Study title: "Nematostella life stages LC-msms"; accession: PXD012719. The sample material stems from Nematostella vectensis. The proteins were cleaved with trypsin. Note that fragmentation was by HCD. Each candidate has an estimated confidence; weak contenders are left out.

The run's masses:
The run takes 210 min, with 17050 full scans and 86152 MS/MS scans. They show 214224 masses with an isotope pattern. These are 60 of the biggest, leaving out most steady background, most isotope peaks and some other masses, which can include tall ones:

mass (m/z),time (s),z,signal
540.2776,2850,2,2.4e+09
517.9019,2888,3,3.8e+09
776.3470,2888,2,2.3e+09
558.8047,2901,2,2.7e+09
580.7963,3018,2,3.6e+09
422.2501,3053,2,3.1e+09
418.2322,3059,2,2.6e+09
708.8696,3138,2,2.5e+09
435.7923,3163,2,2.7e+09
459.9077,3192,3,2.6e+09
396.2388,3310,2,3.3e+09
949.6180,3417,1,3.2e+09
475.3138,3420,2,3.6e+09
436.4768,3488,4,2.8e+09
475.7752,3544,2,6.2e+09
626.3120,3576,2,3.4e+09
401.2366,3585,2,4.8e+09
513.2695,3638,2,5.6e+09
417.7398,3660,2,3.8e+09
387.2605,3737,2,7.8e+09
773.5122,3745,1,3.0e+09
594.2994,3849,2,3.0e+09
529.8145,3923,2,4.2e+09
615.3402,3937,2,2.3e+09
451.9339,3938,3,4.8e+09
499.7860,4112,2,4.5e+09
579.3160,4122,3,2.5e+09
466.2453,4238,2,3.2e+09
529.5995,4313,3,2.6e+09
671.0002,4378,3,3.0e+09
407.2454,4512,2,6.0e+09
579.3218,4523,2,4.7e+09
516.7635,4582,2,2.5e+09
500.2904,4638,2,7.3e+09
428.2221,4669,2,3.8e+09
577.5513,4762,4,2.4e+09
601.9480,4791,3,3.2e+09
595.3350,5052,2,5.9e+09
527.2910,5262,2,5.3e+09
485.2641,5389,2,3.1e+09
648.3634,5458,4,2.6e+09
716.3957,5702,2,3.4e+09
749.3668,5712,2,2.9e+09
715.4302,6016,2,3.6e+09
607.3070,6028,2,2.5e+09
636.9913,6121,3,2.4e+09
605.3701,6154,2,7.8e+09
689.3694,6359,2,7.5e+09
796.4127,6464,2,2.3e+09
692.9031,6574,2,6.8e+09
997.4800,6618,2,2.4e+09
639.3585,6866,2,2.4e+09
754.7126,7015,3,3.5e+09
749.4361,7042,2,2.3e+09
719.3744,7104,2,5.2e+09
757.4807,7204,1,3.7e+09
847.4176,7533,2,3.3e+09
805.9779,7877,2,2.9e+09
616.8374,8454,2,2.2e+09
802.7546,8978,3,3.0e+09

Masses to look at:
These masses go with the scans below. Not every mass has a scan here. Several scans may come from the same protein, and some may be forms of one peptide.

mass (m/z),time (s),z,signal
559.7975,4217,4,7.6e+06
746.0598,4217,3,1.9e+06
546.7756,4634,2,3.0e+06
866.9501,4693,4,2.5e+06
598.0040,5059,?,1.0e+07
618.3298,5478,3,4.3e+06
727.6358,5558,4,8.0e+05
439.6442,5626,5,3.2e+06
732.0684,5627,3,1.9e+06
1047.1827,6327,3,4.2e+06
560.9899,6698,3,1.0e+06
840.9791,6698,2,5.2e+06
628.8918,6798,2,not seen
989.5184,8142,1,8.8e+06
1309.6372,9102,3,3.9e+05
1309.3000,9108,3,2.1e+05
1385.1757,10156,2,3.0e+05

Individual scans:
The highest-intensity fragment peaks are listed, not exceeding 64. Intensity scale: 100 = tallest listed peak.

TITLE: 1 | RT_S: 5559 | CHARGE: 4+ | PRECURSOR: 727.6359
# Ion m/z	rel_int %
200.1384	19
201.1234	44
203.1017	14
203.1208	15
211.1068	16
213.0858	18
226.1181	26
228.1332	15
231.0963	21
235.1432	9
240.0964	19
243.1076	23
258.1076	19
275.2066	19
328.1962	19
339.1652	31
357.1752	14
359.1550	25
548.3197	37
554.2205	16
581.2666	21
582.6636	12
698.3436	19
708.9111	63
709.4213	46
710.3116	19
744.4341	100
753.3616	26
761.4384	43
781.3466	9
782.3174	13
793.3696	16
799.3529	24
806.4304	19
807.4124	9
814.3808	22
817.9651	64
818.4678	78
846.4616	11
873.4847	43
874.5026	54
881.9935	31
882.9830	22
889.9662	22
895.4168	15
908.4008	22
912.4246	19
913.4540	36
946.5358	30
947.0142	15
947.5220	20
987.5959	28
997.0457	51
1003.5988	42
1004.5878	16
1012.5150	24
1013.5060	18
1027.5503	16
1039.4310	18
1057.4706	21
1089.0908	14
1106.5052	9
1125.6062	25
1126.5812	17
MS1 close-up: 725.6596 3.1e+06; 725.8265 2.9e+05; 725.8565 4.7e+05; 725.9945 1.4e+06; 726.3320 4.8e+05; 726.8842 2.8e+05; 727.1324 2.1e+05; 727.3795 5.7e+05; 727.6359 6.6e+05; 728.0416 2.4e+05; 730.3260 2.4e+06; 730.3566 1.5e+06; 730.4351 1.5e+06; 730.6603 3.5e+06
Plausible peptides:
1. EVQNQEAITEQFAGLDKGPATFGVVKK via the M+3 peak (prob. 90%)
Protein: Uncharacterized protein (NEMVEDRAFT_v1g222046, A7T431)
Labelled peaks:
* 200.1384 = VQ-CO internal
* 201.1234 = a2
* 203.1017 = TE-CO internal
* 211.1068 = b2-H2O
* 213.0858 = TE-H2O internal
* 226.1181 = GPA internal
* 228.1332 = VQ internal
* 231.0963 = TE internal
* 240.0964 = QE-H2O internal
* 243.1076 = QN internal
* 258.1076 = QE internal
* 275.2066 = y2
* 339.1652 = b3-H2O
* 357.1752 = b3
* 359.1550 = TEQ internal
* 581.2666 = b5-H2O
* 708.9111 = y14++
* 710.3116 = b6-H2O
* 744.4341 = y15++
* 781.3466 = b7-H2O
* 782.3174 = b7-NH3
* 799.3529 = b7
* 817.9651 = y16++
* 818.4678 = y16++ isotope
* 873.4847 = y17-NH3++
* 881.9935 = y17++
* 895.4168 = b8-NH3
* 912.4246 = b8
* 946.5358 = y18++
* 997.0457 = y19++
* 1003.5988 = y10
* 1013.5060 = b9
* 1089.0908 = y21++

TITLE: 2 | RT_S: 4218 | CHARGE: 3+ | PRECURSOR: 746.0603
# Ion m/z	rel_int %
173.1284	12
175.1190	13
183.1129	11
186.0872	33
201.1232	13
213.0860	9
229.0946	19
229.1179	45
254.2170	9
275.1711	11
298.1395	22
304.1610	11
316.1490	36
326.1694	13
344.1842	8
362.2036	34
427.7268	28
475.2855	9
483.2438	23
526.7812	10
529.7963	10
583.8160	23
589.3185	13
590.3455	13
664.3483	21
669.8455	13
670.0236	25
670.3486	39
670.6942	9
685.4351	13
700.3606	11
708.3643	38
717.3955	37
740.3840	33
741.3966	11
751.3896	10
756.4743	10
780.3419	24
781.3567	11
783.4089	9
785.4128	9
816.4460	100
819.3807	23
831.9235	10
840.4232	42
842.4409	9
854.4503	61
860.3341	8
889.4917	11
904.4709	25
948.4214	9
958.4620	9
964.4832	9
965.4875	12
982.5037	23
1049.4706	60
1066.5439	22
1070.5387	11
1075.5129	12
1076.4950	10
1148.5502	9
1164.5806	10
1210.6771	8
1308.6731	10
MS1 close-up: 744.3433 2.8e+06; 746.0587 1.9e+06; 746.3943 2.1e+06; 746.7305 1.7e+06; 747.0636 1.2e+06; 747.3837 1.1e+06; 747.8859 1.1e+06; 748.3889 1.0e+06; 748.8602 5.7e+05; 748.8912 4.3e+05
Plausible peptides:
1. LDSLKNNIGDALQHQNISGAK (prob. 99%)
Protein: Vinculin (NEMVEDRAFT_v1g245872, A7SKI3)
Labelled peaks:
* 201.1232 = a2
* 229.0946 = NN internal
* 229.1179 = b2
* 275.1711 = y3
* 298.1395 = b3-H2O
* 316.1490 = b3
* 362.2036 = y4
* 427.7268 = y8++
* 475.2855 = y5
* 483.2438 = y9-NH3++
* 583.8160 = y11++
* 669.8455 = y13++
* 670.0236 = y19+++
* 700.3606 = y7-NH3
* 708.3643 = y20+++
* 717.3955 = y7
* 740.3840 = precursor-NH3+++
* 751.3896 = b14-H2O++
* 783.4089 = y15++
* 785.4128 = b7
* 840.4232 = y16++
* 854.4503 = y8
* 904.4709 = y17++
* 964.4832 = y9-H2O
* 965.4875 = y9-NH3
* 982.5037 = y9
* 1070.5387 = b10

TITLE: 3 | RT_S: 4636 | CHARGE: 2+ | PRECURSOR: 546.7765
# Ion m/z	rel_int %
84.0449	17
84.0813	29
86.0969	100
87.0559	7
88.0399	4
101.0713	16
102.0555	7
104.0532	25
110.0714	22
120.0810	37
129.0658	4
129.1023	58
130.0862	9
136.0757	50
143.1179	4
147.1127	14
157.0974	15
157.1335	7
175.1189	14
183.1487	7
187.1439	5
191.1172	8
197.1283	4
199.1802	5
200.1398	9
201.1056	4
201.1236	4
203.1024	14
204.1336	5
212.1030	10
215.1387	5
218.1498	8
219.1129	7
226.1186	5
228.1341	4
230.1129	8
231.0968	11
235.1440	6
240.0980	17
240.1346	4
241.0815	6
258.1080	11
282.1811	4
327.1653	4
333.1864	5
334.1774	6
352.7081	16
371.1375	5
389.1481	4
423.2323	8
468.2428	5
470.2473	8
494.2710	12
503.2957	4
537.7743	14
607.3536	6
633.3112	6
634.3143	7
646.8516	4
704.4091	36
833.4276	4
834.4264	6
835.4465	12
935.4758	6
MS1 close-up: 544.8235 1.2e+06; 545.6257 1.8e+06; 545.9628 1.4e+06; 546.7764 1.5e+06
Plausible peptides:
1. QEMPLAFTR (prob. 99%)
Protein: Vinculin (NEMVEDRAFT_v1g245872, A7SKI3)
Labelled peaks:
* 84.0449 = E-H2O immonium
* 86.0969 = L/I immonium
* 101.0713 = a1
* 102.0555 = E immonium
* 104.0532 = M immonium
* 120.0810 = F immonium
* 175.1189 = y1
* 191.1172 = AF-CO internal
* 219.1129 = AF internal
* 230.1129 = a2
* 240.0980 = b2-H2O
* 241.0815 = b2-NH3
* 258.1080 = b2
* 282.1811 = PLA internal
* 352.7081 = y6++
* 371.1375 = b3-H2O
* 389.1481 = b3
* 423.2323 = y3
* 494.2710 = y4
* 537.7743 = precursor-H2O++
* 607.3536 = y5
* 704.4091 = y6
* 835.4465 = y7

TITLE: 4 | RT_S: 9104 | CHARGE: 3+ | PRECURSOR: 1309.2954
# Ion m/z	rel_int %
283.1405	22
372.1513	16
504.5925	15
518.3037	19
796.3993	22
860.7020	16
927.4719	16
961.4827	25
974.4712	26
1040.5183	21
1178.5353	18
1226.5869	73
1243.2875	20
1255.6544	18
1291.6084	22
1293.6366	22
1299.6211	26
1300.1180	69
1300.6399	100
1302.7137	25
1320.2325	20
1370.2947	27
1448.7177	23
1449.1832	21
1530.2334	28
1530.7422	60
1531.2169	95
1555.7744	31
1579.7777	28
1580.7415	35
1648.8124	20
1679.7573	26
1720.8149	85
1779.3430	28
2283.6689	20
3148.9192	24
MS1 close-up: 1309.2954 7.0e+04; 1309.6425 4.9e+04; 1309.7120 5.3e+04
Plausible peptides:
1. AGEINPNAVYLSDLLYESEYESQIWMLYDTNKR via the M+1 peak (prob. 75%)
2. AGEINPNAVYLSDLLYESEYESQ(deam)IWMLYDTNKR (prob. 10%)
The extra dalton could be deamidation or an isotope peak.
Protein: Tripeptidyl-peptidase 2 (NEMVEDRAFT_v1g176183, A7T1C0)
Labelled peaks, assuming the first:
* 283.1405 = PNA internal
* 518.3037 = y4
* 796.3993 = y6
* 1040.5183 = y8
* 1226.5869 = y9
* 1448.7177 = y23++
* 1530.2334 = y24++
* 1530.7422 = y24++ isotope
* 1579.7777 = y25++
* 1720.8149 = y28++

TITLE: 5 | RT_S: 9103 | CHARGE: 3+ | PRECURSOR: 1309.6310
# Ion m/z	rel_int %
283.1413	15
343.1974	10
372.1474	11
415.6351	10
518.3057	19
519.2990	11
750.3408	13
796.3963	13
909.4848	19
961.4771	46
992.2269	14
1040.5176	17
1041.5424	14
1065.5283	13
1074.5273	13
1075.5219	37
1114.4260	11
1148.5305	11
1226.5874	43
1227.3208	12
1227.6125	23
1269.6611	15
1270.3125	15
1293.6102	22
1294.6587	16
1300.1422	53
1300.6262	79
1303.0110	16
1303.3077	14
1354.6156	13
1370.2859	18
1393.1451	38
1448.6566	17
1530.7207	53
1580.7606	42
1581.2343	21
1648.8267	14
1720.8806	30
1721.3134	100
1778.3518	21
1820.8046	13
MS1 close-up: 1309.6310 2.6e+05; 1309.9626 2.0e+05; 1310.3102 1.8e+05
Plausible peptides:
1. AGEINPNAVYLSDLLYESEYESQ(deam)IWMLYDTNKR via the M+1 peak (prob. 70%)
2. AGEINPN(deam)AVYLSDLLYESEYESQIWMLYDTNKR via the M+1 peak (prob. 10%)
3. AGEINPNAVYLSDLLYESEYESQIWMLYDTNKR via the M+2 peak (prob. 5%)
The extra dalton could be deamidation or an isotope peak.
Protein: Tripeptidyl-peptidase 2 (NEMVEDRAFT_v1g176183, A7T1C0)
Labelled peaks, assuming the first:
* 283.1413 = PNA internal
* 518.3057 = y4
* 750.3408 = b8-NH3
* 796.3963 = y6
* 909.4848 = y7
* 1040.5176 = y8
* 1226.5874 = y9
* 1303.3077 = precursor-H2O+++
* 1530.7207 = y24++
* 1721.3134 = y28++
* 1778.3518 = y29++

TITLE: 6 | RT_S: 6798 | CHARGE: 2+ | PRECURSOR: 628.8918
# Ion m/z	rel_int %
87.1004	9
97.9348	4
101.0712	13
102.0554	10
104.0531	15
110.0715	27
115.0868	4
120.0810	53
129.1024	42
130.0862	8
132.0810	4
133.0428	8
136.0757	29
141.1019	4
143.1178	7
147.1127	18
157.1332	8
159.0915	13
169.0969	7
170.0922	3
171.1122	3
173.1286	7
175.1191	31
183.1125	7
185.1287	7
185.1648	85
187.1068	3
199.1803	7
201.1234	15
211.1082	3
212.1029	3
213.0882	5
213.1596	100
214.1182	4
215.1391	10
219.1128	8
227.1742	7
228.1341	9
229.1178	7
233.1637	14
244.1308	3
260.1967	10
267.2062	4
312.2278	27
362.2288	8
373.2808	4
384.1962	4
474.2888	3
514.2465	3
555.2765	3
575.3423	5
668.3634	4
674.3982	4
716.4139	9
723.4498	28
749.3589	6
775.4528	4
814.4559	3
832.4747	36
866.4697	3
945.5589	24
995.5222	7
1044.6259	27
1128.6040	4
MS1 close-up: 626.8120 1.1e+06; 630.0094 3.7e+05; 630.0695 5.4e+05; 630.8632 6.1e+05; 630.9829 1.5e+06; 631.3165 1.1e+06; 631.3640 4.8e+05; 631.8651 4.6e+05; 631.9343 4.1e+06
Plausible peptides:
1. IVVLGTVSDLLK (prob. 99%)
Protein: Guanine nucleotide exchange factor DBS (NEMVEDRAFT_v1g10632, A7SVF8)
Labelled peaks:
* 129.1024 = y1-H2O
* 130.0862 = y1-NH3
* 143.1178 = LG-CO internal
* 147.1127 = y1
* 169.0969 = VS-H2O internal
* 171.1122 = LG internal
* 173.1286 = TV-CO internal
* 183.1125 = TV-H2O internal
* 185.1648 = a2
* 187.1068 = VS internal
* 199.1803 = LL-CO internal
* 201.1234 = TV internal
* 213.1596 = b2
* 227.1742 = LL internal
* 229.1178 = DL internal
* 260.1967 = y2
* 312.2278 = b3
* 373.2808 = y3
* 575.3423 = y5
* 775.4528 = y7
* 832.4747 = y8
* 945.5589 = y9
* 1044.6259 = y10

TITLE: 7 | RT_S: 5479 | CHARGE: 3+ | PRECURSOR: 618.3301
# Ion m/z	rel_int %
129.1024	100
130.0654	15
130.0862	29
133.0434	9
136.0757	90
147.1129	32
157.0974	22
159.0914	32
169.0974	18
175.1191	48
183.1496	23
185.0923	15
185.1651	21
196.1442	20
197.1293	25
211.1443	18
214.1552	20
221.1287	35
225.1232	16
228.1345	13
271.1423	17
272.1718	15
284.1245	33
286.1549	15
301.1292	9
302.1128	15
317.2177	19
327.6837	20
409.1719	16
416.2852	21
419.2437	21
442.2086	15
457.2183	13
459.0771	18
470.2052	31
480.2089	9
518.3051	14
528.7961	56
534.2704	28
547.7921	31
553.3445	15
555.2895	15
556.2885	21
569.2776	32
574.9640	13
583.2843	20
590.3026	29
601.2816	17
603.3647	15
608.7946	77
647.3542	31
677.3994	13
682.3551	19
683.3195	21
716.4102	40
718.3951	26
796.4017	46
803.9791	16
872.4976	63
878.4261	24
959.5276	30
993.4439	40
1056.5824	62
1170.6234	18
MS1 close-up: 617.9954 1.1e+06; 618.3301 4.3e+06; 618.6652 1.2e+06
Plausible peptides:
1. IPADWVNPSGVYHVGIK via the M+1 peak (prob. 99%)
Protein: Tripeptidyl-peptidase 2 (NEMVEDRAFT_v1g176183, A7T1C0)
Labelled peaks:
* 129.1024 = y1-H2O
* 130.0862 = y1-NH3
* 136.0757 = Y immonium
* 147.1129 = y1
* 159.0914 = W immonium
* 183.1496 = a2
* 211.1443 = b2
* 284.1245 = PAD internal
* 317.2177 = y3
* 416.2852 = y4
* 457.2183 = GVYH internal
* 470.2052 = PADW internal
* 528.7961 = y10++
* 553.3445 = y5
* 555.2895 = a5
* 556.2885 = a5 isotope
* 583.2843 = b5
* 682.3551 = b6
* 716.4102 = y6
* 796.4017 = b7
* 872.4976 = y8
* 959.5276 = y9
* 1056.5824 = y10
* 1170.6234 = y11

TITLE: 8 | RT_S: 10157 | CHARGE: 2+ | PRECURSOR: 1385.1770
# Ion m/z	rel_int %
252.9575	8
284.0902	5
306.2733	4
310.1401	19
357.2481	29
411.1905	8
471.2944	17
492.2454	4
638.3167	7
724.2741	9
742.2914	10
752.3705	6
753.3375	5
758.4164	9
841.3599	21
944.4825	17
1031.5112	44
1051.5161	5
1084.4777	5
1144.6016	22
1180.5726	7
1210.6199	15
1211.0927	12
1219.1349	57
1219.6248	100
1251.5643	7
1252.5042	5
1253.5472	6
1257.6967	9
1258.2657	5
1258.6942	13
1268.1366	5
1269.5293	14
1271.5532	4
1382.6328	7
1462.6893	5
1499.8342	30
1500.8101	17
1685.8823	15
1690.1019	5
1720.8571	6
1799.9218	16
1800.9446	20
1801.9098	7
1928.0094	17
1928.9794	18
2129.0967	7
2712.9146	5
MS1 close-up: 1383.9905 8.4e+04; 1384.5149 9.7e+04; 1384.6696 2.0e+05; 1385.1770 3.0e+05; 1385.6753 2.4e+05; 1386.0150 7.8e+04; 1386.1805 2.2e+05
Plausible peptides:
1. ESDPPDTVQNWIELLSGETWNPLK via the M+1 peak (prob. 95%)
Protein: Golgi phosphoprotein 3 (NEMVEDRAFT_v1g181456, A7RSE7)
Labelled peaks:
* 310.1401 = DPP internal
* 357.2481 = y3
* 411.1905 = PPDT internal
* 471.2944 = y4
* 638.3167 = PPDTVQ internal
* 724.2741 = b7-H2O
* 742.2914 = b7
* 758.4164 = y6
* 841.3599 = b8
* 944.4825 = y8
* 1031.5112 = y9
* 1144.6016 = y10
* 1210.6199 = y21-NH3++
* 1219.1349 = y21++
* 1252.5042 = b11-NH3
* 1257.6967 = y11
* 1258.6942 = y11 isotope
* 1268.1366 = y22-NH3++
* 1269.5293 = b11
* 1382.6328 = b12
* 1499.8342 = y13
* 1685.8823 = y14
* 1799.9218 = y15
* 1928.0094 = y16

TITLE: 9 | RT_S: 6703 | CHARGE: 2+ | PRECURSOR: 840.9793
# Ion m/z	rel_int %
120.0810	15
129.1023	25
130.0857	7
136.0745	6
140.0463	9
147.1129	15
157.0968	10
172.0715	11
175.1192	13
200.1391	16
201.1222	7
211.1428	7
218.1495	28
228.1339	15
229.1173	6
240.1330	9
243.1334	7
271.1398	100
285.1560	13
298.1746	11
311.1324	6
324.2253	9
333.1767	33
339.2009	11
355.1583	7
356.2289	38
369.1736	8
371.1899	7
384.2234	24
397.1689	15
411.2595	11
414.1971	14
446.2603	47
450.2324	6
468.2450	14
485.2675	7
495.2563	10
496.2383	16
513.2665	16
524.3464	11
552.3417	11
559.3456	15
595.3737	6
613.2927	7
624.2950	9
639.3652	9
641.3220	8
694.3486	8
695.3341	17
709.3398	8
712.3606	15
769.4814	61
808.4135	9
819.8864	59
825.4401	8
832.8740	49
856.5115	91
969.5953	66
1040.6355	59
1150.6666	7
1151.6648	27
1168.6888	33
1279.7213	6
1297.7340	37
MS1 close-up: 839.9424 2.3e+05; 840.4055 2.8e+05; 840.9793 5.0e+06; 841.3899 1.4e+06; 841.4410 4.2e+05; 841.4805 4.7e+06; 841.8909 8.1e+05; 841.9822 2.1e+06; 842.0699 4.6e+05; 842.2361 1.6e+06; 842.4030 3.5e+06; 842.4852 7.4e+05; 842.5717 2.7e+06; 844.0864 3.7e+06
Plausible peptides:
1. VGNLEQAISPLIIDAK (prob. 99%)
Protein: Vinculin (NEMVEDRAFT_v1g245872, A7SKI3)
Labelled peaks:
* 129.1023 = a2
* 130.0857 = y1-NH3
* 147.1129 = y1
* 157.0968 = b2
* 172.0715 = GN internal
* 200.1391 = y2-H2O
* 201.1222 = y2-NH3
* 211.1428 = PL internal
* 218.1495 = y2
* 228.1339 = NL internal
* 229.1173 = ID internal
* 243.1334 = LE internal
* 271.1398 = b3
* 285.1560 = GNL internal
* 298.1746 = ISP internal
* 324.2253 = PLI internal
* 333.1767 = y3
* 356.2289 = a4
* 371.1899 = LEQ internal
* 384.2234 = b4
* 411.2595 = ISPL internal
* 414.1971 = GNLE internal
* 446.2603 = y4
* 485.2675 = a5
* 495.2563 = b5-H2O
* 496.2383 = b5-NH3
* 513.2665 = b5
* 552.3417 = PLIID internal
* 559.3456 = y5
* 624.2950 = b6-NH3
* 641.3220 = b6
* 694.3486 = b7-H2O
* 695.3341 = b7-NH3
* 712.3606 = b7
* 769.4814 = y7
* 808.4135 = b8-NH3
* 825.4401 = b8
* 856.5115 = y8
* 969.5953 = y9
* 1040.6355 = y10
* 1151.6648 = y11-NH3
* 1168.6888 = y11
* 1279.7213 = y12-H2O
* 1297.7340 = y12

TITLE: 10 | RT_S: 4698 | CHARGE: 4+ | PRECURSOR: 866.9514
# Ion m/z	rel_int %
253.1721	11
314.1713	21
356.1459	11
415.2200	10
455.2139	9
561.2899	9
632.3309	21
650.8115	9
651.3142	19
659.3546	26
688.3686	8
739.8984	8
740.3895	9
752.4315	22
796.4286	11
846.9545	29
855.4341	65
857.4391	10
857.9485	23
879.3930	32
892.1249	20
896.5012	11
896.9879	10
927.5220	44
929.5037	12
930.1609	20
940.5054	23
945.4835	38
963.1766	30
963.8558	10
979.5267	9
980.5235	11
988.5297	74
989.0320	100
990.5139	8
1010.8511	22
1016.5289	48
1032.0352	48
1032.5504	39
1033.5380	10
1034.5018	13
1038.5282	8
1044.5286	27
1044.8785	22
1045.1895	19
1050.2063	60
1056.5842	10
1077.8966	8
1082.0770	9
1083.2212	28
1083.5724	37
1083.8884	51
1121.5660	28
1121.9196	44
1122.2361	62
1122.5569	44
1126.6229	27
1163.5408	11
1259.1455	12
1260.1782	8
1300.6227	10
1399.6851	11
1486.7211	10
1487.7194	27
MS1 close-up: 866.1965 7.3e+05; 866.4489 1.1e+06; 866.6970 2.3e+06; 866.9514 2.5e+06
Plausible peptides:
1. VDVTC(cam)TLRPEEVSPSVTLNTHAQPLRPTESK via the M+3 peak (prob. 99%)
Protein: Tripeptidyl-peptidase 2 (NEMVEDRAFT_v1g176183, A7T1C0)
Labelled peaks:
* 314.1713 = b3
* 356.1459 = PEE internal
* 415.2200 = b4
* 455.2139 = PEEV internal
* 561.2899 = y5
* 650.8115 = b11++
* 651.3142 = b11++ isotope
* 659.3546 = y18+++
* 688.3686 = y19+++
* 739.8984 = y13++
* 796.4286 = y14++
* 846.9545 = y15++
* 896.5012 = y16++
* 927.5220 = y8
* 929.5037 = y25+++
* 945.4835 = b8
* 963.1766 = y26+++
* 979.5267 = y18-H2O++
* 988.5297 = y18++
* 989.0320 = y18++ isotope
* 1016.5289 = y27+++
* 1032.0352 = y19++
* 1050.2063 = y28+++
* 1083.2212 = y29+++
* 1121.5660 = y30+++
* 1126.6229 = y10
* 1259.1455 = y23++
* 1300.6227 = b11
* 1399.6851 = b12
* 1486.7211 = b13
* 1487.7194 = b13 isotope

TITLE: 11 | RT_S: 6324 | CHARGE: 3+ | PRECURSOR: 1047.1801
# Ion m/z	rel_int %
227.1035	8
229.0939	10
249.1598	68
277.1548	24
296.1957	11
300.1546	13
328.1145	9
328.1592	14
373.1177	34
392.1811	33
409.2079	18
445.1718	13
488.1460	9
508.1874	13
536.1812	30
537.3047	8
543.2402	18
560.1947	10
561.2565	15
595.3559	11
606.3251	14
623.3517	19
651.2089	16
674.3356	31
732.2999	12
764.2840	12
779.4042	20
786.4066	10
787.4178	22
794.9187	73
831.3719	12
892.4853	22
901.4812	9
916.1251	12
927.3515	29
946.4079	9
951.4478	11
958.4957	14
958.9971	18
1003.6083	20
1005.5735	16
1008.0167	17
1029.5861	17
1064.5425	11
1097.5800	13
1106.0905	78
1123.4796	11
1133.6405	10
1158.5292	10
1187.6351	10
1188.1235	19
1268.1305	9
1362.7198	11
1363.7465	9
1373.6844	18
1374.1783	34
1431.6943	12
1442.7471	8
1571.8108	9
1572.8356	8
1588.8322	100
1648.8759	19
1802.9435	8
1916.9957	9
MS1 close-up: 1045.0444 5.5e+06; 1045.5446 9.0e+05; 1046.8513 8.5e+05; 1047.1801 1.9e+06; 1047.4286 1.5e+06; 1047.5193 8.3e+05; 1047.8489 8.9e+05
Plausible peptides:
1. YLDPDC(cam)YPVVNGGVPETQQLLNQKFDK via the M+2 peak (prob. 95%)
Protein: Aldehyde dehydrogenase domain-containing protein (NEMVEDRAFT_v1g170078, A7SFM8)
Labelled peaks:
* 227.1035 = PE internal
* 229.0939 = NGG internal
* 249.1598 = a2
* 277.1548 = b2
* 296.1957 = PVV internal
* 328.1145 = DPD internal
* 328.1592 = VNGG internal
* 373.1177 = PDC(cam) internal
* 392.1811 = b3
* 409.2079 = y3
* 488.1460 = DPDC(cam) internal
* 536.1812 = PDC(cam)Y internal
* 537.3047 = y4
* 732.2999 = PDC(cam)YPV internal
* 764.2840 = b6
* 779.4042 = y6
* 786.4066 = y13-NH3++
* 794.9187 = y13++
* 892.4853 = y7
* 901.4812 = y16++
* 916.1251 = y24+++
* 927.3515 = b7
* 958.4957 = y17++
* 958.9971 = y17++ isotope
* 1005.5735 = y8
* 1008.0167 = y18++
* 1097.5800 = y20-NH3++
* 1106.0905 = y20++
* 1123.4796 = b9
* 1133.6405 = y9
* 1187.6351 = y21++
* 1362.7198 = y11
* 1373.6844 = y24++
* 1374.1783 = y24++ isotope
* 1571.8108 = y13-NH3
* 1588.8322 = y13

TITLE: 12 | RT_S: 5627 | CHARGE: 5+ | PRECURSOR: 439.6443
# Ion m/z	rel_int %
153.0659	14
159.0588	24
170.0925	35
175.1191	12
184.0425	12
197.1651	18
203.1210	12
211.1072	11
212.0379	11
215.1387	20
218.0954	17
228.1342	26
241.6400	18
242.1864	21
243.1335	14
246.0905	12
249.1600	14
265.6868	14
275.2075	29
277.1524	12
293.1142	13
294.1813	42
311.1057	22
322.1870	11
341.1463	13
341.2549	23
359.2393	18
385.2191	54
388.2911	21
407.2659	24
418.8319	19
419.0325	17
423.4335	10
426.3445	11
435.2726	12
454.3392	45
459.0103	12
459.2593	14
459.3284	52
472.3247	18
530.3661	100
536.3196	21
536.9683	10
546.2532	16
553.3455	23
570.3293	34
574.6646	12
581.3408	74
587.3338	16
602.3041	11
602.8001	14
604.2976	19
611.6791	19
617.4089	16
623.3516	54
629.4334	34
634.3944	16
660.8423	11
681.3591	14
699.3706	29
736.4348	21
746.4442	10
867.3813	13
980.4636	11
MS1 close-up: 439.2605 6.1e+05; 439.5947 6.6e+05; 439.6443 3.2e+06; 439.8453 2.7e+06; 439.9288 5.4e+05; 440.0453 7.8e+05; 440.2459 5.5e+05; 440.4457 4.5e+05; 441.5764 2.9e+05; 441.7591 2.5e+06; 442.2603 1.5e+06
Plausible peptides:
1. NMVQLLDKHEDEIVAALKK (prob. 90%)
Protein: Aldehyde dehydrogenase domain-containing protein (NEMVEDRAFT_v1g170078, A7SFM8)
Labelled peaks:
* 218.0954 = a2
* 246.0905 = b2
* 265.6868 = y5++
* 275.2075 = y2
* 388.2911 = y3
* 459.3284 = y4
* 530.3661 = y5
* 536.9683 = y14+++
* 574.6646 = y15+++
* 629.4334 = y6

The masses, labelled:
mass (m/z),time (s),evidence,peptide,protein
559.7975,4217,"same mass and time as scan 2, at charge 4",LDSLKNNIGDALQHQNISGAK,Vinculin (A7SKI3)
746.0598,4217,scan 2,LDSLKNNIGDALQHQNISGAK,Vinculin (A7SKI3)
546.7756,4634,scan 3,QEMPLAFTR,Vinculin (A7SKI3)
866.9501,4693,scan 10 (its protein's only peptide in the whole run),VDVTC(cam)TLRPEEVSPSVTLNTHAQPLRPTESK via the M+3 peak,Tripeptidyl-peptidase 2 (A7T1C0) (rests on one peptide)
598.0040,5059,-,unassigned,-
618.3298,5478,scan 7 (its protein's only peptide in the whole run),IPADWVNPSGVYHVGIK via the M+1 peak,Tripeptidyl-peptidase 2 (A7T1C0) (rests on one peptide)
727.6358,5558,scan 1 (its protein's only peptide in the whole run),EVQNQEAITEQFAGLDKGPATFGVVKK via the M+3 peak,Uncharacterized protein (A7T431) (rests on one peptide)
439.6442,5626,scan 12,NMVQLLDKHEDEIVAALKK,Aldehyde dehydrogenase domain-containing protein (A7SFM8)
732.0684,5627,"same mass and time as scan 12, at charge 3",NMVQLLDKHEDEIVAALKK,Aldehyde dehydrogenase domain-containing protein (A7SFM8)
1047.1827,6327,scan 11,YLDPDC(cam)YPVVNGGVPETQQLLNQKFDK via the M+2 peak,Aldehyde dehydrogenase domain-containing protein (A7SFM8)
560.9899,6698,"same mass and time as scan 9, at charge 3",VGNLEQAISPLIIDAK,Vinculin (A7SKI3)
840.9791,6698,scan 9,VGNLEQAISPLIIDAK,Vinculin (A7SKI3)
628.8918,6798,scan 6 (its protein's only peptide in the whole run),IVVLGTVSDLLK,Guanine nucleotide exchange factor DBS (A7SVF8) (rests on one peptide)
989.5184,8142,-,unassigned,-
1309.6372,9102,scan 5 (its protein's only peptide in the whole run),AGEINPNAVYLSDLLYESEYESQ(deam)IWMLYDTNKR via the M+1 peak (uncertain),Tripeptidyl-peptidase 2 (A7T1C0) (rests on one peptide)
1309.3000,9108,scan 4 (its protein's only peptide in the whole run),AGEINPNAVYLSDLLYESEYESQIWMLYDTNKR via the M+1 peak (uncertain),Tripeptidyl-peptidase 2 (A7T1C0) (rests on one peptide)
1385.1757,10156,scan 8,ESDPPDTVQNWIELLSGETWNPLK via the M+1 peak,Golgi phosphoprotein 3 (A7RSE7)

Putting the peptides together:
- Scans 2, 3 and 9: 3 peptides of Vinculin (NEMVEDRAFT_v1g245872, A7SKI3). These scans cover residues 71-79, 356-376 and 677-692 of its 901 residues.
- Scans 4, 5, 7 and 10: 3 peptides of Tripeptidyl-peptidase 2 (NEMVEDRAFT_v1g176183, A7T1C0). These scans cover residues 98-114, 778-808 and 838-870 of its 1039 residues.
- Scans 11 and 12: 2 peptides of Aldehyde dehydrogenase domain-containing protein (NEMVEDRAFT_v1g170078, A7SFM8). These scans cover residues 36-54 and 161-187 of its 490 residues.